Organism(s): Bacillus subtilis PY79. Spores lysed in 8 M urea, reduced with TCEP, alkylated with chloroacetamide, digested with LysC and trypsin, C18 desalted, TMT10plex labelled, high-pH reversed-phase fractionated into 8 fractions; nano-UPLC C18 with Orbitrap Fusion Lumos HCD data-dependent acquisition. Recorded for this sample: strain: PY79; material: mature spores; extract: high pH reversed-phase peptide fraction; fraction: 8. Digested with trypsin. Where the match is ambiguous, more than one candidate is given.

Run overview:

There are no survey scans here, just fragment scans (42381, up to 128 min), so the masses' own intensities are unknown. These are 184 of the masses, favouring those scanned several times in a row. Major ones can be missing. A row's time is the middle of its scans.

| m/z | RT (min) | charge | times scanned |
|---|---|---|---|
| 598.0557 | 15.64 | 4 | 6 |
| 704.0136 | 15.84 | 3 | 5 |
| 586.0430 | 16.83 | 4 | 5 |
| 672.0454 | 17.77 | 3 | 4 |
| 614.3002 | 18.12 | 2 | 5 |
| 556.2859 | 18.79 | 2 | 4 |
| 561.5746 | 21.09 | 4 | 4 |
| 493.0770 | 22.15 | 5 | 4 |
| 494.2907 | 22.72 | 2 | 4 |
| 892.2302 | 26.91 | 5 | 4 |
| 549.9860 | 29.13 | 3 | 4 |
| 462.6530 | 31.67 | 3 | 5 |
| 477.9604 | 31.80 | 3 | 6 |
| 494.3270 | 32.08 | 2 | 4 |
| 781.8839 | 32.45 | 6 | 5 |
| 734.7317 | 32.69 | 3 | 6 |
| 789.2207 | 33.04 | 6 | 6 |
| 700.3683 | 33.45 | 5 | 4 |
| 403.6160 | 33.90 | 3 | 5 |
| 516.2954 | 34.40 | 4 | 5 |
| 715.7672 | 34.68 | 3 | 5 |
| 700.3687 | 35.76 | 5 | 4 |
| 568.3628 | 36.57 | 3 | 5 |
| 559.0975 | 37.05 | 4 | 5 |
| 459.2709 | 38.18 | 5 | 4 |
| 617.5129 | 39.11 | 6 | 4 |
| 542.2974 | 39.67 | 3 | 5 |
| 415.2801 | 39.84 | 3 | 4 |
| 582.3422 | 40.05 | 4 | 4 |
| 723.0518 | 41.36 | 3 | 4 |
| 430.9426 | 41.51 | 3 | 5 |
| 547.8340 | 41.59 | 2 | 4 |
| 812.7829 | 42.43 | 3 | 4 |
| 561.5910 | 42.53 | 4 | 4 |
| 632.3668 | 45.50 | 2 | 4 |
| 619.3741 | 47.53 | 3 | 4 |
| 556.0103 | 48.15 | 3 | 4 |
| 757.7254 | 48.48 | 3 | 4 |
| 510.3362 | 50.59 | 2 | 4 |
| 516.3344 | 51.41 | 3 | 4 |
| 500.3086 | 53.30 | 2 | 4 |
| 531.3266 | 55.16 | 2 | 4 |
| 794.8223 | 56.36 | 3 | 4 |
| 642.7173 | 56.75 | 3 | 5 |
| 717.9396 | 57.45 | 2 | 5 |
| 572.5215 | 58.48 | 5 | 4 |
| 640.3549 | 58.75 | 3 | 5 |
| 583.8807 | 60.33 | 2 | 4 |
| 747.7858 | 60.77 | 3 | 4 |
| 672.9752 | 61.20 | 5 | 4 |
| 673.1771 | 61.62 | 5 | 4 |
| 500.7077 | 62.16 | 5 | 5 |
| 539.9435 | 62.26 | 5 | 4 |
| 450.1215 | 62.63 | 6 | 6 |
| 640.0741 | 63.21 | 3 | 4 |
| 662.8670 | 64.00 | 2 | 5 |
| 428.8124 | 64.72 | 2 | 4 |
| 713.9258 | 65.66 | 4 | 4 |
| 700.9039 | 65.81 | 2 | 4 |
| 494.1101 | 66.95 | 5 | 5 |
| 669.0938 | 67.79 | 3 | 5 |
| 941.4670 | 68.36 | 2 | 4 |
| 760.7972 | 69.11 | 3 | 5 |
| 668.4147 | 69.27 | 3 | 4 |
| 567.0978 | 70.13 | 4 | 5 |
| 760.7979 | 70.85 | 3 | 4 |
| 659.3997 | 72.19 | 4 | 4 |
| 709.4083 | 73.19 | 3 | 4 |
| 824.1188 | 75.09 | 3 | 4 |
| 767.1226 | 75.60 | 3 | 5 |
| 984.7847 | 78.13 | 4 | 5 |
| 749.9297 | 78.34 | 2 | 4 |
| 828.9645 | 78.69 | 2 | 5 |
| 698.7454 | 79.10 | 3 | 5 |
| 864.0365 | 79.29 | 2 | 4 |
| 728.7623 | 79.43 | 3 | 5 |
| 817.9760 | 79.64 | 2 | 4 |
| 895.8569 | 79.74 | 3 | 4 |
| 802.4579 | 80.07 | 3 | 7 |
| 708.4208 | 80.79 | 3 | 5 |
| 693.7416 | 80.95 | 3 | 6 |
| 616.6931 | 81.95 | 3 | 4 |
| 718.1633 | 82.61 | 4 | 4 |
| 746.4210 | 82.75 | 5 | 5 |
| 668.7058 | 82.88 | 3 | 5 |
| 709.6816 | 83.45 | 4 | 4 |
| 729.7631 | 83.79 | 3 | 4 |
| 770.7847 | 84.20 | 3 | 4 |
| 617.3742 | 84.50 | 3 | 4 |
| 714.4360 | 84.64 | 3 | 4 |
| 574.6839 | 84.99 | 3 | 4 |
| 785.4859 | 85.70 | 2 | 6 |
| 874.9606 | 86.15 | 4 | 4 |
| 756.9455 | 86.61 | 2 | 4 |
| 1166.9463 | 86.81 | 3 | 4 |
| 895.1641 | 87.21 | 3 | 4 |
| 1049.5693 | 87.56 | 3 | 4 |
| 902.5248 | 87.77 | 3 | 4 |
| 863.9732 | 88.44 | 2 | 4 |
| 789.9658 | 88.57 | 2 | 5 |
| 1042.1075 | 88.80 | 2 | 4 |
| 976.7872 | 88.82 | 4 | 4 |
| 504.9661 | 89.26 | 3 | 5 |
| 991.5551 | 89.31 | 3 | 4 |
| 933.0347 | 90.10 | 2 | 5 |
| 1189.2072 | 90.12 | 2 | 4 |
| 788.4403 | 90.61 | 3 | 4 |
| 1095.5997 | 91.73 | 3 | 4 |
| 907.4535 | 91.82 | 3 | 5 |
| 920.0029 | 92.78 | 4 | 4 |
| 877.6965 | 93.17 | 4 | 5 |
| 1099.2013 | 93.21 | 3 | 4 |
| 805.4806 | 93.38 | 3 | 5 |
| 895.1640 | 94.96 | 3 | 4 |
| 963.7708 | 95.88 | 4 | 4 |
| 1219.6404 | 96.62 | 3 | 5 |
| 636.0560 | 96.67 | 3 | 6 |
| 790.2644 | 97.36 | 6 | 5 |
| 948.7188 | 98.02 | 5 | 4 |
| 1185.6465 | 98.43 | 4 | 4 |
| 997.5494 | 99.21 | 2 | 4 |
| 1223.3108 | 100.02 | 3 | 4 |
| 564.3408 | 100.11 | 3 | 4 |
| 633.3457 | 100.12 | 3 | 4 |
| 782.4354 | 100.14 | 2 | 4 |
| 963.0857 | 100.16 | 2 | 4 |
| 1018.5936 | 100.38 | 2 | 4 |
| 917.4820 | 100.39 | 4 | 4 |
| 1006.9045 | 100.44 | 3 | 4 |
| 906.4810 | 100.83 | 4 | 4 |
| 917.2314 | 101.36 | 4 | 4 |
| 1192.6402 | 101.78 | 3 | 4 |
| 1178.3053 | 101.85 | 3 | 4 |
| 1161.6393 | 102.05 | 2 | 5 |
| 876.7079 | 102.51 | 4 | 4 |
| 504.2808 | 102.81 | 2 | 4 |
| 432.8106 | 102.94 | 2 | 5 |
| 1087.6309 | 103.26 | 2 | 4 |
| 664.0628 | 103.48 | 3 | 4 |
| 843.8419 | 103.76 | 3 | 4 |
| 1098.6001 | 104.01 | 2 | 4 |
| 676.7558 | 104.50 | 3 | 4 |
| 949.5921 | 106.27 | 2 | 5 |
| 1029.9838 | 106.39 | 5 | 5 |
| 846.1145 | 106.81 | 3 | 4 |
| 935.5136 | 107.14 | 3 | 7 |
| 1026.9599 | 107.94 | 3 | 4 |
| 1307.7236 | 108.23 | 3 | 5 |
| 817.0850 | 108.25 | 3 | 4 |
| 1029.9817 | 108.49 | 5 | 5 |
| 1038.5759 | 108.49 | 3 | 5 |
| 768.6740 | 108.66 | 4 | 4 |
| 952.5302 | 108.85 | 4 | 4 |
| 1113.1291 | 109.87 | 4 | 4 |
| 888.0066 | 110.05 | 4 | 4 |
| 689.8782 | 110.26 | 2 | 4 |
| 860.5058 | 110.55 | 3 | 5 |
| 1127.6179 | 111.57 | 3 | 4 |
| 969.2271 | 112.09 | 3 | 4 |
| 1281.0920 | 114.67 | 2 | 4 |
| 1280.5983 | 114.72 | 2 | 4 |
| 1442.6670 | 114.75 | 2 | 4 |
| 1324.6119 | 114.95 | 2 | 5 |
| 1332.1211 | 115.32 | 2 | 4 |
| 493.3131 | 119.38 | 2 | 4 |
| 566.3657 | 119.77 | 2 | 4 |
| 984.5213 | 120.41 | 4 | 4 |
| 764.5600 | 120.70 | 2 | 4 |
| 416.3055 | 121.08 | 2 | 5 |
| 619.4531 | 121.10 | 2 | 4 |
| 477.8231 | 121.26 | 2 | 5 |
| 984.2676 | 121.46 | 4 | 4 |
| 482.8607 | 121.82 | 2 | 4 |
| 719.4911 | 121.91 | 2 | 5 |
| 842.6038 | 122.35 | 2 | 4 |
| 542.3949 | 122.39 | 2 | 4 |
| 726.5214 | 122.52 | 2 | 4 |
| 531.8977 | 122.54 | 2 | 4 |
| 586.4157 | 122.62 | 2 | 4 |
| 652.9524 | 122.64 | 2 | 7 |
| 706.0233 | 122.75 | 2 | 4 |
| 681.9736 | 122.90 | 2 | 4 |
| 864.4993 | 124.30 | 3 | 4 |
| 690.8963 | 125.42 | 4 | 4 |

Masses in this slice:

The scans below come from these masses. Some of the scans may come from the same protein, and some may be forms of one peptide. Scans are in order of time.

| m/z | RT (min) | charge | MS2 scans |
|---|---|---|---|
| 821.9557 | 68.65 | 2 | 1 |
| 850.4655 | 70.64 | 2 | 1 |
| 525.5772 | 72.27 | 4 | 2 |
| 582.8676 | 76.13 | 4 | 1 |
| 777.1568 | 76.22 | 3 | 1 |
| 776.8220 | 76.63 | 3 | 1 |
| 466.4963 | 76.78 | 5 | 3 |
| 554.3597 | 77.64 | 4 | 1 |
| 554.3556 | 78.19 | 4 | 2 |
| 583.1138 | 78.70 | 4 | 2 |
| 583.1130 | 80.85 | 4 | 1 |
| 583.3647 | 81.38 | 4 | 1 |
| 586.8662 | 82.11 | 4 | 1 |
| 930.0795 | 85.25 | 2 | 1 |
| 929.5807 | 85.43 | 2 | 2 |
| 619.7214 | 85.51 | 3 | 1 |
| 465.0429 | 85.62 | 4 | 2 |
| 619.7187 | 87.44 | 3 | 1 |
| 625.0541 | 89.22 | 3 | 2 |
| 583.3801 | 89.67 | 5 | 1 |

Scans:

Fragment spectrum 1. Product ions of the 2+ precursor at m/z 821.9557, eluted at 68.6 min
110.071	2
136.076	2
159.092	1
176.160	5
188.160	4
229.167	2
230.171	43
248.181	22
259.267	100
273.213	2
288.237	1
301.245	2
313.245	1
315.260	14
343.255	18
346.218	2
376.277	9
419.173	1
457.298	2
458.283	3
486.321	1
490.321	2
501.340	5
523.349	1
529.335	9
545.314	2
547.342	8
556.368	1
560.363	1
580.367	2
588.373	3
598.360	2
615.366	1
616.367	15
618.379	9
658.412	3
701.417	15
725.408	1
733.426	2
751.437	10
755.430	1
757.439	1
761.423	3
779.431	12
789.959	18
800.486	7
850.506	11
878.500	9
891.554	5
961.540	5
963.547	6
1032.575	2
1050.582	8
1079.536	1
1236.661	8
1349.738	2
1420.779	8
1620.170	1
Ions assigned: y1 +K(tmt) 376.28, y2 +N 490.32, y3 +G 547.34, y4 +A 618.38, b1 +(tmt)-L 343.26, b2 +W 529.34, b3 +S 616.37, b4 +Y 779.43, b5 +V 878.50, y5-CH4SO 701.42, y6-CH4SO 800.49, y7-CH4SO 963.55, y8-CH4SO 1050.58, y9-CH4SO 1236.66, b3-H2O 598.36, b4-H2O 761.42, b6-CH4SO 961.54, b7-CH4SO 1032.58, a1 315.26, a2 501.34, a3 588.37, a4 751.44, a5 850.51, precursor-CH4SO++ 789.96, imm. Y 136.08, imm. W 159.09, whole tag 230.17
Best candidate: (tmt)-LWSYVM(ox)AGNK(tmt) (confident, 99%)
From: Uncharacterized protein YvdQ (yvdQ, O06998)

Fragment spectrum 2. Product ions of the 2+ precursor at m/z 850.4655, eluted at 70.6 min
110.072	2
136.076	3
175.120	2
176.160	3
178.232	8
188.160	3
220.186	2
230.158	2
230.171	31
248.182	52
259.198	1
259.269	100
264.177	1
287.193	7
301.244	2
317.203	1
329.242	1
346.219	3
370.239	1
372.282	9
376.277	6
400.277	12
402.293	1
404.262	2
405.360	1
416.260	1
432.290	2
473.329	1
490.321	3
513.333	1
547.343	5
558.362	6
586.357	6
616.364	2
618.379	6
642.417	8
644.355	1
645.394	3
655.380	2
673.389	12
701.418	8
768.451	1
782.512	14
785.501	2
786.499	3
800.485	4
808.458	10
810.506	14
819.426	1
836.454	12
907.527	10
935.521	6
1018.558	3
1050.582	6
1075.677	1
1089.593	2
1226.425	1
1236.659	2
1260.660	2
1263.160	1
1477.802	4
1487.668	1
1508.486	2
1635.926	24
Compared with scan 1, the neutral mass is about 57.02 Da heavier. Shared peaks include that scan's y1, y2, y3 and y4. Moved by the same mass: scan 1's b1 to 400.28 (b2 here), b2 to 586.36 (b3 here), b3 to 673.39 (b4 here), b4 to 836.45 (b5 here), b5 to 935.52 (b6 here).
Ions assigned: y1 +K(tmt) 376.28, y2 +N 490.32, y3 +G 547.34, y4 +A 618.38, b1 +(tmt)-G 287.19, b2 +L 400.28, b3 +W 586.36, b4 +S 673.39, b5 +Y 836.45, b6 +V 935.52, y5-CH4SO 701.42, y6-CH4SO 800.49, y8-CH4SO 1050.58, y9-CH4SO 1236.66, b4-H2O 655.38, b7-CH4SO 1018.56, b8-CH4SO 1089.59, b10-CH4SO 1260.66, a1 259.20, a2 372.28, a3 558.36, a4 645.39, a5 808.46, a6 907.53, imm. Y 136.08, whole tag 230.17
Best candidate: (tmt)-GLWSYVM(ox)AGNK(tmt) (confident, 99%)
From: Uncharacterized protein YvdQ (yvdQ, O06998)

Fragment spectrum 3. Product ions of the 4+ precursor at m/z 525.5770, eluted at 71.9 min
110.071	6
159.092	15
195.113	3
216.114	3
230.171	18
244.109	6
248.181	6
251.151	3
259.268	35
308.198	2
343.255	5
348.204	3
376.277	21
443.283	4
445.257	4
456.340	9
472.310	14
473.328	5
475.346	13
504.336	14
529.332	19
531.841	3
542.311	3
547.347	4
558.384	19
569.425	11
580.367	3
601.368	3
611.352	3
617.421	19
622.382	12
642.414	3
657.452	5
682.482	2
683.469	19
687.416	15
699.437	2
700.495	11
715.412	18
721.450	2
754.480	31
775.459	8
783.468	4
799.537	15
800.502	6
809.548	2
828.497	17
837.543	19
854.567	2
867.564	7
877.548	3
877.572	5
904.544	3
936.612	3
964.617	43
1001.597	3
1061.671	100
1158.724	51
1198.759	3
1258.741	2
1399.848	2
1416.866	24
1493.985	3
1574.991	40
Ions assigned: y1 +K(tmt) 376.28, y2 +Q 504.34, y3 +L 617.42, y4 +H 754.48, y5 +L 867.56, y6 +P 964.62, y7 +P 1061.67, y8 +P 1158.72, b2 +NK(tmt) 472.31, b3 +G 529.33, b4 +W 715.41, b5 +L 828.50, a4 687.42, a5 800.50, int PP 195.11, int GW-CO 216.11, int GW 244.11, int LH 251.15, int IPP 308.20, int PLH 348.20, int PPLH 445.26, int PPPLH 542.31, int K(tmt)GW 601.37, imm. H 110.07, imm. W 159.09, whole tag 230.17
Best candidate: NK(tmt)GWLIPPPLHLQK(tmt) (confident, 99%)
From: Uncharacterized protein YvdQ (yvdQ, O06998)

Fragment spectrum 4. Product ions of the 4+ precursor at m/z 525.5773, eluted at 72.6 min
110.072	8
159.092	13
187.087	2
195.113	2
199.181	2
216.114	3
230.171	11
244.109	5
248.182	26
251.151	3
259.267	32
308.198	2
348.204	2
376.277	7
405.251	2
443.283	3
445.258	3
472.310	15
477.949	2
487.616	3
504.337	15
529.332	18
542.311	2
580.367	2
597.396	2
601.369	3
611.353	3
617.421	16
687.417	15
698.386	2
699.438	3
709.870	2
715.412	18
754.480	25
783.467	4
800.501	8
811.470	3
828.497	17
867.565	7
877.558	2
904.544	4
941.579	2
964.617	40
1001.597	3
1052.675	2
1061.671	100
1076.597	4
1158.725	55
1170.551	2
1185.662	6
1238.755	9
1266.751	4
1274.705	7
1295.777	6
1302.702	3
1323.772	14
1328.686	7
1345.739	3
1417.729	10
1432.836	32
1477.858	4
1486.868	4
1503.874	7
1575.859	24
The same precursor as scan 3. Shared peaks include scan 3's y1, y2, y3, y4, y5, y6, y7 and y8.
Ions assigned: y1 +K(tmt) 376.28, y2 +Q 504.34, y3 +L 617.42, y4 +H 754.48, y5 +L 867.57, y6 +P 964.62, y7 +P 1061.67, y8 +P 1158.73, b2 +NK(tmt) 472.31, b3 +G 529.33, b4 +W 715.41, b5 +L 828.50, b6 +I 941.58, b4-NH3 698.39, b5-NH3 811.47, a4 687.42, a5 800.50, int PP 195.11, int GW-CO 216.11, int GW 244.11, int LH 251.15, int IPP 308.20, int PLH 348.20, int IPPP 405.25, int PPLH 445.26, int PPPLH 542.31, int K(tmt)GW 601.37, imm. H 110.07, imm. W 159.09, whole tag 230.17
Best candidate: NK(tmt)GWLIPPPLHLQK(tmt) (confident, 99%)
From: Uncharacterized protein YvdQ (yvdQ, O06998)

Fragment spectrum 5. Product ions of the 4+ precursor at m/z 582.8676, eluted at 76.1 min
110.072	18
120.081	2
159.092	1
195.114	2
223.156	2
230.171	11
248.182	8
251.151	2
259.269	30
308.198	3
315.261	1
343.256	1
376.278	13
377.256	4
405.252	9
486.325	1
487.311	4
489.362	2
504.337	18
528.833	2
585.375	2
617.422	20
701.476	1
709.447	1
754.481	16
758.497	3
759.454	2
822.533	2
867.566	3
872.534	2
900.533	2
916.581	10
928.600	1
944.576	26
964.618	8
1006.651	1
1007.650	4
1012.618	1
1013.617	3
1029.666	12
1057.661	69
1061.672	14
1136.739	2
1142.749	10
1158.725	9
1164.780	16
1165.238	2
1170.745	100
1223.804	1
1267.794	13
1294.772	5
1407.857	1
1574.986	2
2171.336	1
Relative to scan 4, the neutral mass is about 229.16 Da heavier. Shared peaks include scan 4's y1, y2, y3, y4, y5, y6, y7 and y8. Moved by the same mass: that scan's b2 to 701.48, b3 to 758.50, b4 to 944.58, b5 to 1057.66, b6 to 1170.75.
Ions assigned: y1 +K(tmt) 376.28, y2 +Q 504.34, y3 +L 617.42, y4 +H 754.48, y5 +L 867.57, y6 +P 964.62, y7 +P 1061.67, y8 +P 1158.73, b2 +(tmt)-NK(tmt) 701.48, b3 +G 758.50, b4 +W 944.58, b5 +L 1057.66, b6 +I 1170.75, b7 +P 1267.79, b10 +PPL 1574.99, y2-H2O 486.33, y2-NH3 487.31, a4 916.58, a5 1029.67, a6 1142.75, int PP 195.11, int LH-CO 223.16, int LH 251.15, int IPP 308.20, int IPPP 405.25, imm. H 110.07, imm. W 159.09, whole tag 230.17
Best candidate: (tmt)-NK(tmt)GWLIPPPLHLQK(tmt) (confident, 99%)
From: Uncharacterized protein YvdQ (yvdQ, O06998)

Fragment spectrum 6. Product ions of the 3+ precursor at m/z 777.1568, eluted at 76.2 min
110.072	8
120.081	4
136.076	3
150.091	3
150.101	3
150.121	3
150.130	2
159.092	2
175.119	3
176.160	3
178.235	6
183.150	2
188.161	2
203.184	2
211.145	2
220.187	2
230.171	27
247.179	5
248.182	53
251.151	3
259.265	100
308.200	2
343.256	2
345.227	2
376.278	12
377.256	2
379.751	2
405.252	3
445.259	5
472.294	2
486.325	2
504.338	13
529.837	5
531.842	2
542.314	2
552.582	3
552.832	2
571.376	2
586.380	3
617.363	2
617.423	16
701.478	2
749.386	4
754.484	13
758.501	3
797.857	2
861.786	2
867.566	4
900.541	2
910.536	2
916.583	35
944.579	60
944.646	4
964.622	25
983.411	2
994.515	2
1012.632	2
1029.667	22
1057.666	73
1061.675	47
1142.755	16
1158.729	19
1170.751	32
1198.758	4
Ions assigned: y1 +K(tmt) 376.28, y2 +Q 504.34, y3 +L 617.42, y4 +H 754.48, y5 +L 867.57, y6 +P 964.62, y7 +P 1061.68, y8 +P 1158.73, b2 +(tmt)-NK(tmt) 701.48, b3 +G 758.50, b3++ 379.75, b4 +W 944.58, b5 +L 1057.67, b6 +I 1170.75, y2-H2O 486.33, a4 916.58, a5 1029.67, a6 1142.76, int IP-CO 183.15, int IP 211.15, int LH 251.15, int IPP 308.20, int IPPP 405.25, int PPLH 445.26, int PPPLH 542.31, imm. H 110.07, imm. W 159.09, whole tag 230.17
Best candidate: (tmt)-NK(tmt)GWLIPPPLHLQK(tmt) selected as M+1 (confident, 99%)
From: Uncharacterized protein YvdQ (yvdQ, O06998)

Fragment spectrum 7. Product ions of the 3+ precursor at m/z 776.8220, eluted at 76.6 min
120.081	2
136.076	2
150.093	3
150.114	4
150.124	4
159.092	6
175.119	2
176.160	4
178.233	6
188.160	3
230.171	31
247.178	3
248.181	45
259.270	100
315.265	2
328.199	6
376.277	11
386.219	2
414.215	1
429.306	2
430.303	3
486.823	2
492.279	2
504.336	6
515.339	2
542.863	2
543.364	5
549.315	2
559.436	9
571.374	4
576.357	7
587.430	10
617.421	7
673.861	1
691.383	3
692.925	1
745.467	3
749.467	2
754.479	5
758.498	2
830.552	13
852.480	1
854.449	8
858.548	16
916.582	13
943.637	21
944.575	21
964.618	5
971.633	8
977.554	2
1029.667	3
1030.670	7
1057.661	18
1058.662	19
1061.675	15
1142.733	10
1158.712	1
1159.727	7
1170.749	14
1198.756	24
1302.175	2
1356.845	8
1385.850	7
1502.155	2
The same neutral mass as scan 5, in a different charge state and at about the same time. Recurring here: that scan's b5, b6, y1, y2, y3, y4, y6 and y7.
Ions assigned: y1 +K(tmt) 376.28, y2 +Q 504.34, y3 +L 617.42, y4 +H 754.48, y6 +PL 964.62, y7 +P 1061.68, b3 +(tmt)-NK(tmt)G 758.50, b4 +W 944.58, b5 +L 1057.66, b6 +I 1170.75, a4 916.58, a5 1029.67, imm. W 159.09, whole tag 230.17, b5 iso1 1058.66
Best candidate: (tmt)-NK(tmt)GWLIPPPLHLQK(tmt) (confident, 98%)
From: Uncharacterized protein YvdQ (yvdQ, O06998)

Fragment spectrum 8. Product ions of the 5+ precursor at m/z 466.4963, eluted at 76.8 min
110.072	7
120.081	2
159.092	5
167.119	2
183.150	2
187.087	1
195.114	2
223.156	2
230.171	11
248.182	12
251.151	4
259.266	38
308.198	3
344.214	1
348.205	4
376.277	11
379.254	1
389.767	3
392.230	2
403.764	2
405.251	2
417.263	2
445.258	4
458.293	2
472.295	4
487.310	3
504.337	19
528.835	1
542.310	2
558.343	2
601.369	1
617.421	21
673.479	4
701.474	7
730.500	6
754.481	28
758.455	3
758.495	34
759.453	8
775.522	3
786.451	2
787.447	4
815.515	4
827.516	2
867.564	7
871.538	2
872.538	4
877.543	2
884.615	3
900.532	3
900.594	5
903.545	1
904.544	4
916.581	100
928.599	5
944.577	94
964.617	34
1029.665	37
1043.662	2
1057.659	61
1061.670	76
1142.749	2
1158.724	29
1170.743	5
The same neutral mass as scan 7, at another charge and at about the same time. The peaks in common include that scan's b5, b6, y1, y2, y3, y4, y6 and y7.
Ions assigned: y1 +K(tmt) 376.28, y2 +Q 504.34, y3 +L 617.42, y4 +H 754.48, y5 +L 867.56, y6 +P 964.62, y7 +P 1061.67, y8 +P 1158.72, b1 +(tmt)-N 344.21, b2 +K(tmt) 701.47, b3 +G 758.50, b4 +W 944.58, b5 +L 1057.66, b6 +I 1170.74, y2-NH3 487.31, a2 673.48, a3 730.50, a4 916.58, a5 1029.67, a6 1142.75, int PP-CO 167.12, int PP 195.11, int LH-CO 223.16, int LH 251.15, int IPP 308.20, int PLH 348.21, int IPPP 405.25, int PPLH 445.26, int PPPLH 542.31, int PPLHL 558.34, int K(tmt)GW 601.37, imm. H 110.07, imm. W 159.09, whole tag 230.17
Best candidate: (tmt)-NK(tmt)GWLIPPPLHLQK(tmt) (confident, 99%)
From: Uncharacterized protein YvdQ (yvdQ, O06998)

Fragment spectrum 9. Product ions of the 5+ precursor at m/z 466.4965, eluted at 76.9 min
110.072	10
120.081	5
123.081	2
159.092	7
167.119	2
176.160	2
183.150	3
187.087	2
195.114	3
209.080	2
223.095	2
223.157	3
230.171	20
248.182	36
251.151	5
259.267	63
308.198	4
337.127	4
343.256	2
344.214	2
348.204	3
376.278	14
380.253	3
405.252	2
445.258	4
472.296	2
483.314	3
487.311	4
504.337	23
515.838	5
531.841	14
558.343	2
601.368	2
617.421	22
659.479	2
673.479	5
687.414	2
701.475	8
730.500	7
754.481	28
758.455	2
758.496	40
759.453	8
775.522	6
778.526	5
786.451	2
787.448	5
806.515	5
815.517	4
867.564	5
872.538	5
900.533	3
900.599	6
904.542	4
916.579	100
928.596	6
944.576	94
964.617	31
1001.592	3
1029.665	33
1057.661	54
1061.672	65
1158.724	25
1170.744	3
The same precursor as scan 8 and at about the same time. The peaks in common include that scan's y1, y2, y3, y4, y5, y6, y7 and y8.
Ions assigned: y1 +K(tmt) 376.28, y2 +Q 504.34, y3 +L 617.42, y4 +H 754.48, y5 +L 867.56, y6 +P 964.62, y7 +P 1061.67, y8 +P 1158.72, b1 +(tmt)-N 344.21, b2 +K(tmt) 701.48, b3 +G 758.50, b4 +W 944.58, b5 +L 1057.66, b6 +I 1170.74, y2-NH3 487.31, a2 673.48, a3 730.50, a4 916.58, a5 1029.67, int PP-CO 167.12, int PP 195.11, int LH-CO 223.16, int LH 251.15, int IPP 308.20, int PLH 348.20, int IPPP 405.25, int PPLH 445.26, int PPLHL 558.34, int K(tmt)GW 601.37, imm. H 110.07, imm. W 159.09, whole tag 230.17
Best candidate: (tmt)-NK(tmt)GWLIPPPLHLQK(tmt) (confident, 99%)
From: Uncharacterized protein YvdQ (yvdQ, O06998)

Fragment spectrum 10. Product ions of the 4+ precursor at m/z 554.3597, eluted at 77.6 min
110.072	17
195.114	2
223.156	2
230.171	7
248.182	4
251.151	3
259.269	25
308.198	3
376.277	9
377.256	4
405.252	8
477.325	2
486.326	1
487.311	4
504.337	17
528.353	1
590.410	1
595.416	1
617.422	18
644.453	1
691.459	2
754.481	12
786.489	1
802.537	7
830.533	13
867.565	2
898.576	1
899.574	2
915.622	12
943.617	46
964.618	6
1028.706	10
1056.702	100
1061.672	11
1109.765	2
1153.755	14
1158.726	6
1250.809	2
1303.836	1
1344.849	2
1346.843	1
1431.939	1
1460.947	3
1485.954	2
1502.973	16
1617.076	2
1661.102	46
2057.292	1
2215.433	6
Relative to scan 5, this peptide measures about 114.03 Da lighter. Recurring here: scan 5's y1, y2, y3, y4, y5, y6, y7 and y8. Shifted by that mass: scan 5's b3 to 644.45 (b2 here), b4 to 830.53 (b3 here), b5 to 943.62 (b4 here), b6 to 1056.70 (b5 here), b7 to 1153.76 (b6 here).
Ions assigned: y1 +K(tmt) 376.28, y2 +Q 504.34, y3 +L 617.42, y4 +H 754.48, y5 +L 867.57, y6 +P 964.62, y7 +P 1061.67, y8 +P 1158.73, b2 +(tmt)-K(tmt)G 644.45, b3 +W 830.53, b4 +L 943.62, b5 +I 1056.70, b6 +P 1153.76, b7 +P 1250.81, b9 +PL 1460.95, y2-H2O 486.33, y2-NH3 487.31, a3 802.54, a4 915.62, a5 1028.71, int PP 195.11, int LH-CO 223.16, int LH 251.15, int IPP 308.20, int IPPP 405.25, imm. H 110.07, whole tag 230.17
Best candidate: (tmt)-K(tmt)GWLIPPPLHLQK(tmt) (confident, 99%)
From: Uncharacterized protein YvdQ (yvdQ, O06998)

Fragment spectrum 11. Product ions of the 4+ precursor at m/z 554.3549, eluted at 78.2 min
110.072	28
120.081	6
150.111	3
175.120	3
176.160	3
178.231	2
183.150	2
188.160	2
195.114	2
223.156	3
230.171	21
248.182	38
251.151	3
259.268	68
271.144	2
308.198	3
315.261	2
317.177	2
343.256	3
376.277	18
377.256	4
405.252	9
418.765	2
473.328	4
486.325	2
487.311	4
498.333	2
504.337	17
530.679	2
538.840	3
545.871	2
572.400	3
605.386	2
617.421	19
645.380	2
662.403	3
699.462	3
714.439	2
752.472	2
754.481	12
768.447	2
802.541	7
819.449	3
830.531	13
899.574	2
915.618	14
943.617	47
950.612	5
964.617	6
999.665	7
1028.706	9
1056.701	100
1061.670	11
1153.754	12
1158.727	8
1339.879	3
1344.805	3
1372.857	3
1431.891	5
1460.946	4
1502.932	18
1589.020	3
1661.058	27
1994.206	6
Same precursor as scan 10. Recurring here: that scan's b9, y1, y2, y3, y4, y6, y7 and y8.
Ions assigned: y1 +K(tmt) 376.28, y2 +Q 504.34, y3 +L 617.42, y4 +H 754.48, y6 +PL 964.62, y7 +P 1061.67, y8 +P 1158.73, b3 +(tmt)-K(tmt)GW 830.53, b4 +L 943.62, b5 +I 1056.70, b6 +P 1153.75, b9 +PPL 1460.95, y2-H2O 486.33, y2-NH3 487.31, a3 802.54, a4 915.62, a5 1028.71, int PP 195.11, int LH-CO 223.16, int LH 251.15, int IPP 308.20, int IPPP 405.25, imm. H 110.07, whole tag 230.17
Best candidate: (tmt)-K(tmt)GWLIPPPLHLQK(tmt) (confident, 99%)
From: Uncharacterized protein YvdQ (yvdQ, O06998)

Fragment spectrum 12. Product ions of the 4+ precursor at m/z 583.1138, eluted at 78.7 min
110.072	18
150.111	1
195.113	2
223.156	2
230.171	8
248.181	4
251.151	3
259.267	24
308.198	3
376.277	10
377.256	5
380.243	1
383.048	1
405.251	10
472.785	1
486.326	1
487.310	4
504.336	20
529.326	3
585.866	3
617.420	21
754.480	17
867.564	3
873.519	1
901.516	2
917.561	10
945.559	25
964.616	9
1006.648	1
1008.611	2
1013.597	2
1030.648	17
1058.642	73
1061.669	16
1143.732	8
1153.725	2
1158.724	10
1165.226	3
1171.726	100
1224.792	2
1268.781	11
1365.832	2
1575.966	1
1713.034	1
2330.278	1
Against scan 9, this peptide measures about 0.98 Da heavier. The peaks in common include that scan's y1, y2, y3, y4, y5, y6, y7 and y8. Shifted by that mass: that scan's b4 to 945.56, b5 to 1058.64, b6 to 1171.73.
Ions assigned: y1 +K(tmt) 376.28, y2 +Q 504.34, y3 +L 617.42, y4 +H 754.48, y5 +L 867.56, y6 +P 964.62, y7 +P 1061.67, y8 +P 1158.72, b3++ +(tmt)-N(deam)K(tmt)G 380.24, b4 +W 945.56, b5 +L 1058.64, b6 +I 1171.73, b7 +P 1268.78, b8 +P 1365.83, b10 +PL 1575.97, b11 +H 1713.03, y2-H2O 486.33, y2-NH3 487.31, b6-H2O 1153.73, a4 917.56, a5 1030.65, a6 1143.73, precursor++ 1165.23, int PP 195.11, int LH-CO 223.16, int LH 251.15, int IPP 308.20, int IPPP 405.25, imm. H 110.07, whole tag 230.17
Best candidate: (tmt)-N(deam)K(tmt)GWLIPPPLHLQK(tmt) (fairly confident, 95%)
From: Uncharacterized protein YvdQ (yvdQ, O06998)

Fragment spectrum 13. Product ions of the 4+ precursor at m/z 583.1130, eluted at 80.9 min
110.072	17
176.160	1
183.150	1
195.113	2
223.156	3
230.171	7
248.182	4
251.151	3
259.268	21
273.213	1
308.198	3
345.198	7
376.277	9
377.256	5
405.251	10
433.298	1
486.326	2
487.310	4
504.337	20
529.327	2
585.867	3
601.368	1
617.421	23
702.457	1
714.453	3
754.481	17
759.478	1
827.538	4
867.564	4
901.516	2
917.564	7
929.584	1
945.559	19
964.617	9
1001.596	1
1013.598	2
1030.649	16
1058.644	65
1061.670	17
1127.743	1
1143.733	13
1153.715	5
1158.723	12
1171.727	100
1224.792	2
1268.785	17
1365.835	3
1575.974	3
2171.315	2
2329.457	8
The same precursor as scan 12, but 2 min later. Recurring here: that scan's y1, y2, y3, y4, y5, y6, y7 and y8.
Ions assigned: y1 +K(tmt) 376.28, y2 +Q 504.34, y3 +L 617.42, y4 +H 754.48, y5 +L 867.56, y6 +P 964.62, y7 +P 1061.67, y8 +P 1158.72, b1 +(tmt)-N(deam) 345.20, b2 +K(tmt) 702.46, b3 +G 759.48, b4 +W 945.56, b5 +L 1058.64, b6 +I 1171.73, b7 +P 1268.79, b8 +P 1365.84, b10 +PL 1575.97, y2-H2O 486.33, y2-NH3 487.31, b6-H2O 1153.72, a4 917.56, a5 1030.65, a6 1143.73, precursor 2329.46, int PP 195.11, int LH-CO 223.16, int LH 251.15, int IPP 308.20, int IPPP 405.25, int K(tmt)GW 601.37, int K(tmt)GWL 714.45, imm. H 110.07, whole tag 230.17
Best candidate: (tmt)-N(deam)K(tmt)GWLIPPPLHLQK(tmt) (confident, 99%)
From: Uncharacterized protein YvdQ (yvdQ, O06998)

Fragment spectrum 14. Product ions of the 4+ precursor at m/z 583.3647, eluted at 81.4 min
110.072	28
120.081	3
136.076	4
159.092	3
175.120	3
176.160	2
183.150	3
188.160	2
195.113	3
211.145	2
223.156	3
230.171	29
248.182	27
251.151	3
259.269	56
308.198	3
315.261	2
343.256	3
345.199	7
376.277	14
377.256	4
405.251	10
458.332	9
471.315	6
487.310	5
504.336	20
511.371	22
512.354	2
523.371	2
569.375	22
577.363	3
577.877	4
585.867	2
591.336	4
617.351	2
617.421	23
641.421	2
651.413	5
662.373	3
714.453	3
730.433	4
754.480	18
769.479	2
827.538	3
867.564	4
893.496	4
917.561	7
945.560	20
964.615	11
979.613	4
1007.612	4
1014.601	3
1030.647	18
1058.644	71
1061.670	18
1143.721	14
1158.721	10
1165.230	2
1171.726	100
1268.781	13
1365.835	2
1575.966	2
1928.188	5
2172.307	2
Ions assigned: y1 +K(tmt) 376.28, y2 +Q 504.34, y3 +L 617.42, y4 +H 754.48, y5 +L 867.56, y6 +P 964.62, y7 +P 1061.67, y8 +P 1158.72, b1 +(tmt)-N(deam) 345.20, b4 +K(tmt)GW 945.56, b5 +L 1058.64, b6 +I 1171.73, b7 +P 1268.78, b8 +P 1365.84, b10 +PL 1575.97, y2-NH3 487.31, b6-H2O++ 577.36, a4 917.56, a5 1030.65, precursor++ 1165.23, int IP-CO 183.15, int PP 195.11, int IP 211.15, int LH-CO 223.16, int LH 251.15, int IPP 308.20, int IPPP 405.25, int K(tmt)GWL 714.45, imm. H 110.07, imm. W 159.09, whole tag 230.17
Best candidate: (tmt)-N(deam)K(tmt)GWLIPPPLHLQK(tmt) selected as M+1 (fairly confident, 90%)
From: Uncharacterized protein YvdQ (yvdQ, O06998)

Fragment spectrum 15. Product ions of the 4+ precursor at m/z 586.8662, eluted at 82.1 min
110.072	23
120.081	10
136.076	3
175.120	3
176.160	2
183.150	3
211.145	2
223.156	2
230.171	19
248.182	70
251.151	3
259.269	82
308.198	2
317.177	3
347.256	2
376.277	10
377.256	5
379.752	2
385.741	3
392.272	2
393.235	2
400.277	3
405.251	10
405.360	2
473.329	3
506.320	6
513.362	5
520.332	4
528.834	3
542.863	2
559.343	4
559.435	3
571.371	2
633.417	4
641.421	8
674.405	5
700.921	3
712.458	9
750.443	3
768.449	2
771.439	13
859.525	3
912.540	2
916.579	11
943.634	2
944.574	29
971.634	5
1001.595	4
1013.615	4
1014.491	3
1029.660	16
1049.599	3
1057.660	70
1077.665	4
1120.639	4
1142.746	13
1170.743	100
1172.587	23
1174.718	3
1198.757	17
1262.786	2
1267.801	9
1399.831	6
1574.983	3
Ions assigned: no assignments
Best candidate: no confident match

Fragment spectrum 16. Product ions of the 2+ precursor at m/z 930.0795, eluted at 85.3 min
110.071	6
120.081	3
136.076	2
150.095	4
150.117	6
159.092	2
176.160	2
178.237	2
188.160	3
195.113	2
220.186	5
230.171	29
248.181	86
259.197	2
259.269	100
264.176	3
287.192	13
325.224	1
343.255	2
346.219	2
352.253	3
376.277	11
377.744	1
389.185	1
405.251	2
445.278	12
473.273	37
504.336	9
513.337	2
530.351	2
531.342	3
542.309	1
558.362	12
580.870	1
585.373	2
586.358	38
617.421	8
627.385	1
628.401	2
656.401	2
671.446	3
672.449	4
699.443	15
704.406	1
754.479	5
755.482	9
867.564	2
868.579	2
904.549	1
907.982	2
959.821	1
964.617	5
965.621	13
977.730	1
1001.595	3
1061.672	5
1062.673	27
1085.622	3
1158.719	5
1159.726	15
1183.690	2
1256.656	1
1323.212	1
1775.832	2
Ions assigned: y1 +K(tmt) 376.28, y2 +Q 504.34, y3 +L 617.42, y4 +H 754.48, y5 +L 867.56, y6 +P 964.62, y7 +P 1061.67, y7++ 531.34, y8 +P 1158.72, b1 +(tmt)-G 287.19, b2 +W 473.27, b3 +L 586.36, b4 +I 699.44, a1 259.20, a2 445.28, a3 558.36, a4 671.45, int IPPP 405.25, int PPPLH 542.31, imm. H 110.07, imm. W 159.09, whole tag 230.17, a4 iso1 672.45, y4 iso1 755.48, y6 iso1 965.62, y7 iso1 1062.67, y8 iso1 1159.73
Best candidate: (tmt)-GWLIPPPLHLQK(tmt) selected as M+2 (confident, 99%)
From: Uncharacterized protein YvdQ (yvdQ, O06998)

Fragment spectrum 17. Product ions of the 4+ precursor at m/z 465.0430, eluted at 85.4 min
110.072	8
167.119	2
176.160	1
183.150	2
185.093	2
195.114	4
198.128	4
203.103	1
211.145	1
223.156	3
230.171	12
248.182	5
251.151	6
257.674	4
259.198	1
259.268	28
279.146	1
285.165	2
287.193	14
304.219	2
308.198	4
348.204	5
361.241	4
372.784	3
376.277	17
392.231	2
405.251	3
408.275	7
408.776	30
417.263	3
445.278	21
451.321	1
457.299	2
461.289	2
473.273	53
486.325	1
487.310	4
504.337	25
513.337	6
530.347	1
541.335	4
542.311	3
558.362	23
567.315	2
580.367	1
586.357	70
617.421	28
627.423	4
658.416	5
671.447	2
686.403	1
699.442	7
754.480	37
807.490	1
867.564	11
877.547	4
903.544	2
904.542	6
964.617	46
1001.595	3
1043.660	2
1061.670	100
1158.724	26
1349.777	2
Relative to scan 3, this peptide measures about 242.14 Da lighter. Recurring here: scan 3's y1, y2, y3, y4, y5, y6, y7 and y8. Shifted by that mass: scan 3's b3 to 287.19 (b1 here), b4 to 473.27 (b2 here), b5 to 586.36 (b3 here).
Ions assigned: y1 +K(tmt) 376.28, y2 +Q 504.34, y3 +L 617.42, y4 +H 754.48, y5 +L 867.56, y6 +P 964.62, y7 +P 1061.67, y8 +P 1158.72, b1 +(tmt)-G 287.19, b2 +W 473.27, b3 +L 586.36, b4 +I 699.44, y2-H2O 486.33, y2-NH3 487.31, a1 259.20, a2 445.28, a3 558.36, a4 671.45, int PP-CO 167.12, int IP-CO 183.15, int PP 195.11, int IP 211.15, int LH-CO 223.16, int LH 251.15, int IPP 308.20, int PLH 348.20, int IPPP 405.25, int PLHL 461.29, int PPPLH 542.31, int PPLHLQ 686.40, imm. H 110.07, whole tag 230.17
Best candidate: (tmt)-GWLIPPPLHLQK(tmt) (confident, 99%)
From: Uncharacterized protein YvdQ (yvdQ, O06998)

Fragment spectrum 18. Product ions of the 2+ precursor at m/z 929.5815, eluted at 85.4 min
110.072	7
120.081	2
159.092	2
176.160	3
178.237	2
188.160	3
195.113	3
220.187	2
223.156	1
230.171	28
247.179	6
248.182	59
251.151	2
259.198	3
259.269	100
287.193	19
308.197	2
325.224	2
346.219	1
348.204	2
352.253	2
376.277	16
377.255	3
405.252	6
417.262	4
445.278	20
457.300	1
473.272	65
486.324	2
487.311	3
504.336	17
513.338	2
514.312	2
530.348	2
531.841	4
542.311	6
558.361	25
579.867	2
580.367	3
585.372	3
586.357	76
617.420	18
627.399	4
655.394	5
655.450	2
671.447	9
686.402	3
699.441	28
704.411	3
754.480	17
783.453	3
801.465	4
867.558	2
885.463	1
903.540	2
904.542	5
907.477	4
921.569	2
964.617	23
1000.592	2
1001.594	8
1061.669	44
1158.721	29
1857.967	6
Ions assigned: y1 +K(tmt) 376.28, y2 +Q 504.34, y3 +L 617.42, y4 +H 754.48, y5 +L 867.56, y6 +P 964.62, y7 +P 1061.67, y8 +P 1158.72, y8++ 579.87, b1 +(tmt)-G 287.19, b2 +W 473.27, b3 +L 586.36, b4 +I 699.44, y2-H2O 486.32, y2-NH3 487.31, a1 259.20, a2 445.28, a3 558.36, a4 671.45, int PP 195.11, int LH-CO 223.16, int LH 251.15, int IPP 308.20, int PLH 348.20, int IPPP 405.25, int PPPLH 542.31, int PPPLHL 655.39, int PPLHLQ 686.40, imm. H 110.07, imm. W 159.09, whole tag 230.17, y8++ iso1 580.37
Best candidate: (tmt)-GWLIPPPLHLQK(tmt) selected as M+1 (confident, 99%)
From: Uncharacterized protein YvdQ (yvdQ, O06998)

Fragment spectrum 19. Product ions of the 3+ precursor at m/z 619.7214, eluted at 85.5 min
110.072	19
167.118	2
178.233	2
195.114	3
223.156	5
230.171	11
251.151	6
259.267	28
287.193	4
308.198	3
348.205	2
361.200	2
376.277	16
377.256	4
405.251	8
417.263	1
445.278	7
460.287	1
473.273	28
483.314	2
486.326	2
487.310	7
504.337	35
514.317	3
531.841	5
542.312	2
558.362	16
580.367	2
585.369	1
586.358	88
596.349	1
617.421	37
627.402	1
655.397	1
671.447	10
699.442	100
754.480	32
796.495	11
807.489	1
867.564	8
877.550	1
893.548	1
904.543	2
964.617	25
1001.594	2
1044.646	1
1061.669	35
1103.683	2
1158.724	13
The same neutral mass as scan 17, at another charge and at about the same time. The peaks in common include scan 17's y1, y2, y3, y4, y5, y6, y7 and y8.
Ions assigned: y1 +K(tmt) 376.28, y2 +Q 504.34, y3 +L 617.42, y4 +H 754.48, y5 +L 867.56, y6 +P 964.62, y7 +P 1061.67, y8 +P 1158.72, b1 +(tmt)-G 287.19, b2 +W 473.27, b3 +L 586.36, b4 +I 699.44, b5 +P 796.50, b6 +P 893.55, b8 +PL 1103.68, y2-H2O 486.33, y2-NH3 487.31, y7-NH3 1044.65, a2 445.28, a3 558.36, a4 671.45, int PP-CO 167.12, int PP 195.11, int LH-CO 223.16, int LH 251.15, int IPP 308.20, int PLH 348.21, int IPPP 405.25, int PPPLH 542.31, int PPPLHL 655.40, imm. H 110.07, whole tag 230.17
Best candidate: (tmt)-GWLIPPPLHLQK(tmt) (confident, 99%)
From: Uncharacterized protein YvdQ (yvdQ, O06998)

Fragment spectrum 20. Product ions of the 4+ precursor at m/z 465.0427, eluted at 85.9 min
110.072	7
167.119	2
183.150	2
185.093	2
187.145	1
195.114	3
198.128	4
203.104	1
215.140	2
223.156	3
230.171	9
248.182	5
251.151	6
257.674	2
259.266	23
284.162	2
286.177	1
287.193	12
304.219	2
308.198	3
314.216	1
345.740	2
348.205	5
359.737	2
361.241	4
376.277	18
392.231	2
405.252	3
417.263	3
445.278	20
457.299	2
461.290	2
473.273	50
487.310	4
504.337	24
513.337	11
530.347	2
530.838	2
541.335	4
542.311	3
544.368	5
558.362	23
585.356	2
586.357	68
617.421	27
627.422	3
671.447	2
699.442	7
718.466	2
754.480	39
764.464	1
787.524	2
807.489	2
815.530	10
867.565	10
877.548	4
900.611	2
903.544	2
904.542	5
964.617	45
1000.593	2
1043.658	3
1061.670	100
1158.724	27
Same neutral mass as scan 19, at another charge and at about the same time. Recurring here: that scan's y1, y2, y3, y4, y5, y6, y7 and y8.
Ions assigned: y1 +K(tmt) 376.28, y2 +Q 504.34, y3 +L 617.42, y4 +H 754.48, y5 +L 867.57, y6 +P 964.62, y7 +P 1061.67, y8 +P 1158.72, b1 +(tmt)-G 287.19, b2 +W 473.27, b3 +L 586.36, b4 +I 699.44, y2-NH3 487.31, a2 445.28, a3 558.36, a4 671.45, int PP-CO 167.12, int PP 195.11, int LH-CO 223.16, int LH 251.15, int IPP 308.20, int PLH 348.21, int IPPP 405.25, int PLHL 461.29, int PPPLH 542.31, imm. H 110.07, whole tag 230.17
Best candidate: (tmt)-GWLIPPPLHLQK(tmt) (confident, 99%)
From: Uncharacterized protein YvdQ (yvdQ, O06998)

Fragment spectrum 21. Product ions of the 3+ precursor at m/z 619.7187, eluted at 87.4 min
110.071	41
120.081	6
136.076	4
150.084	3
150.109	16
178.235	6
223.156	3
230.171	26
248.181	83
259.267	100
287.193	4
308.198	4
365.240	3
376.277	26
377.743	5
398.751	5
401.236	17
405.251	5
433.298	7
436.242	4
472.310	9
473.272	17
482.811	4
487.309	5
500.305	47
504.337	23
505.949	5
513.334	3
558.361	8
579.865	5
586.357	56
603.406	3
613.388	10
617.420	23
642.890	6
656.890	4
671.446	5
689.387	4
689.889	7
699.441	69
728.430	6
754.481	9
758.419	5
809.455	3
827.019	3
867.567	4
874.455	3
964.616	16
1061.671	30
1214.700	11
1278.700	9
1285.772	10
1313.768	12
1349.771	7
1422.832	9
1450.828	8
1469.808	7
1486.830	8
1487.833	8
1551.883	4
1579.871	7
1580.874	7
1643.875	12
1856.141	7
The same neutral mass as scan 20, in a different charge state, but 2 min later. Recurring here: scan 20's b4, y1, y2, y3, y4, y5, y6 and y7.
Ions assigned: y1 +K(tmt) 376.28, y2 +Q 504.34, y3 +L 617.42, y4 +H 754.48, y4++ 377.74, y5 +L 867.57, y6 +P 964.62, y6++ 482.81, y7 +P 1061.67, y8++ +P 579.87, b1 +(tmt)-G 287.19, b2 +W 473.27, b3 +L 586.36, b4 +I 699.44, y2-NH3 487.31, a3 558.36, a4 671.45, int IPP 308.20, int IPPP 405.25, imm. H 110.07, whole tag 230.17
Best candidate: (tmt)-GWLIPPPLHLQK(tmt) (fairly confident, 90%)
From: Uncharacterized protein YvdQ (yvdQ, O06998)

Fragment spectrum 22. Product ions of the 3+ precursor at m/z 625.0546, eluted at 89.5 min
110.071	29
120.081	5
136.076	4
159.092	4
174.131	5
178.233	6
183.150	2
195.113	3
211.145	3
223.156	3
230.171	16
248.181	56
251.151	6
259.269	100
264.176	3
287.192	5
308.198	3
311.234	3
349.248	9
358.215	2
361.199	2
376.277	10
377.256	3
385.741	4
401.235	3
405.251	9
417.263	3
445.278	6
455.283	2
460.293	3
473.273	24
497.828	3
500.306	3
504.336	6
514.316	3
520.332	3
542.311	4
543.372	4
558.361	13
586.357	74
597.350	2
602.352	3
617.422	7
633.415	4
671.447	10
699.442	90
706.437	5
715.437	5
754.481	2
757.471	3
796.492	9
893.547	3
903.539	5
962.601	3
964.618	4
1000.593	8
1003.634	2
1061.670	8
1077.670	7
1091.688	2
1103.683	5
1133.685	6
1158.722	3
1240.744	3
Against scan 17, the neutral mass is about 16.00 Da heavier. The peaks in common include scan 17's b1, b2, b3, b4, y1, y2 and y3. Shifted by that mass: that scan's y7 to 1077.67.
Ions assigned: y1 +K(tmt) 376.28, y2 +Q 504.34, y3 +L 617.42, y4++ +H(ox) 385.74, y7 +PPL 1077.67, b1 +(tmt)-G 287.19, b2 +W 473.27, b3 +L 586.36, b4 +I 699.44, b5 +P 796.49, b6 +P 893.55, b8 +PL 1103.68, a2 445.28, a3 558.36, a4 671.45, int IP-CO 183.15, int PP 195.11, int IP 211.15, int IPP 308.20, int IPPP 405.25, imm. H 110.07, imm. W 159.09, whole tag 230.17
Best candidate: (tmt)-GWLIPPPLH(ox)LQK(tmt) (tentative, 50%); (tmt)-GWLIPPP(ox)LHLQK(tmt) (doubtful, 5%)
The peaks do not settle the modification site.
From: Uncharacterized protein YvdQ (yvdQ, O06998), if the peptide is right

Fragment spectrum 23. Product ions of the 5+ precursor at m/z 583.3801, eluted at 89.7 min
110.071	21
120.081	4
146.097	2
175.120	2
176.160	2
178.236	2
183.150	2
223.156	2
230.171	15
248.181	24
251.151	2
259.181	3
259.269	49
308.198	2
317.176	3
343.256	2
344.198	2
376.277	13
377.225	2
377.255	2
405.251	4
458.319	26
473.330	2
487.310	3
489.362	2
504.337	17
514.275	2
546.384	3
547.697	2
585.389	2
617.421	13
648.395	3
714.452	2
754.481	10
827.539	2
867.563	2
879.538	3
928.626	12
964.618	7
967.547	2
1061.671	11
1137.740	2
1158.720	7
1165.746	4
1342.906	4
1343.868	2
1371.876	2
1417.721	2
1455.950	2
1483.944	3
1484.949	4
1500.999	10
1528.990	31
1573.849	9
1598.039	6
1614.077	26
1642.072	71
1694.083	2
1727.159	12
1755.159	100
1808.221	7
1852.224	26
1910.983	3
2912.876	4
Relative to scan 12, the neutral mass is about 583.44 Da heavier. The peaks in common include scan 12's y1, y2, y3, y4, y5, y6, y7 and y8. Shifted by that mass: scan 12's b4 to 1528.99 (b7 here), b5 to 1642.07 (b8 here), b6 to 1755.16 (b9 here), b7 to 1852.22 (b10 here).
Ions assigned: y1 +K(tmt) 376.28, y2 +Q 504.34, y3 +L 617.42, y4 +H 754.48, y5 +L 867.56, y6 +P 964.62, y7 +P 1061.67, y8 +P 1158.72, b1 +(tmt)-L 343.26, b4 +LK(tmt)N(deam) 928.63, b6 +K(tmt)G 1342.91, b7 +W 1528.99, b8 +L 1642.07, b9 +I 1755.16, b10 +P 1852.22, y2-NH3 487.31, a7 1501.00, a8 1614.08, a9 1727.16, precursor 2912.88, int LH-CO 223.16, int LH 251.15, int IPP 308.20, int IPPP 405.25, int K(tmt)GWL 714.45, imm. H 110.07, whole tag 230.17
Best candidate: (tmt)-LLK(tmt)N(deam)K(tmt)GWLIPPPLHLQK(tmt) (confident, 98%)
From: Uncharacterized protein YvdQ (yvdQ, O06998)

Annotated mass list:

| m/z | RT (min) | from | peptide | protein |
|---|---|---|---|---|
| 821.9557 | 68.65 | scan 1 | (tmt)-LWSYVM(ox)AGNK(tmt) | yvdQ |
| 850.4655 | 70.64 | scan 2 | (tmt)-GLWSYVM(ox)AGNK(tmt) | yvdQ |
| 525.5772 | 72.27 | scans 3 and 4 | NK(tmt)GWLIPPPLHLQK(tmt) | yvdQ |
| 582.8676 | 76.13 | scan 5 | (tmt)-NK(tmt)GWLIPPPLHLQK(tmt) | yvdQ |
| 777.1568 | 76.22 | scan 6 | (tmt)-NK(tmt)GWLIPPPLHLQK(tmt) selected as M+1 | yvdQ |
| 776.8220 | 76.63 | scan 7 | (tmt)-NK(tmt)GWLIPPPLHLQK(tmt) | yvdQ |
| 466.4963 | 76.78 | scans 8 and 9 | (tmt)-NK(tmt)GWLIPPPLHLQK(tmt) | yvdQ |
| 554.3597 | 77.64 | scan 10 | (tmt)-K(tmt)GWLIPPPLHLQK(tmt) | yvdQ |
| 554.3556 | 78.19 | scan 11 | (tmt)-K(tmt)GWLIPPPLHLQK(tmt) | yvdQ |
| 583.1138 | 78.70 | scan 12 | (tmt)-N(deam)K(tmt)GWLIPPPLHLQK(tmt) | yvdQ |
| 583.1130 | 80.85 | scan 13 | (tmt)-N(deam)K(tmt)GWLIPPPLHLQK(tmt) | yvdQ |
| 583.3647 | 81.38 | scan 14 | (tmt)-N(deam)K(tmt)GWLIPPPLHLQK(tmt) selected as M+1 | yvdQ |
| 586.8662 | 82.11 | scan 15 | unassigned | - |
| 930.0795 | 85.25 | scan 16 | (tmt)-GWLIPPPLHLQK(tmt) selected as M+2 | yvdQ |
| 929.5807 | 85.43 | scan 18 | (tmt)-GWLIPPPLHLQK(tmt) selected as M+1 | yvdQ |
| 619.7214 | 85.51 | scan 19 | (tmt)-GWLIPPPLHLQK(tmt) | yvdQ |
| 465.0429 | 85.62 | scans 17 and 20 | (tmt)-GWLIPPPLHLQK(tmt) | yvdQ |
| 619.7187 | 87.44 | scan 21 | (tmt)-GWLIPPPLHLQK(tmt) | yvdQ |
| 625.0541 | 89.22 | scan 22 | (tmt)-GWLIPPPLH(ox)LQK(tmt) (uncertain) | yvdQ, if the peptide is right |
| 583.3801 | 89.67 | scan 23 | (tmt)-LLK(tmt)N(deam)K(tmt)GWLIPPPLHLQK(tmt) | yvdQ |

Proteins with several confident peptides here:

- Scans 1, 2, 3, 4, 5, 6, 7, 8, 9, 10, 11, 12, 13, 14, 16, 17, 18, 19, 20, 21 and 23: 6 peptides of Uncharacterized protein YvdQ (yvdQ, O06998). These scans cover residues 20-30 and 150-166 of its 170 residues. Scan 22 may belong here too.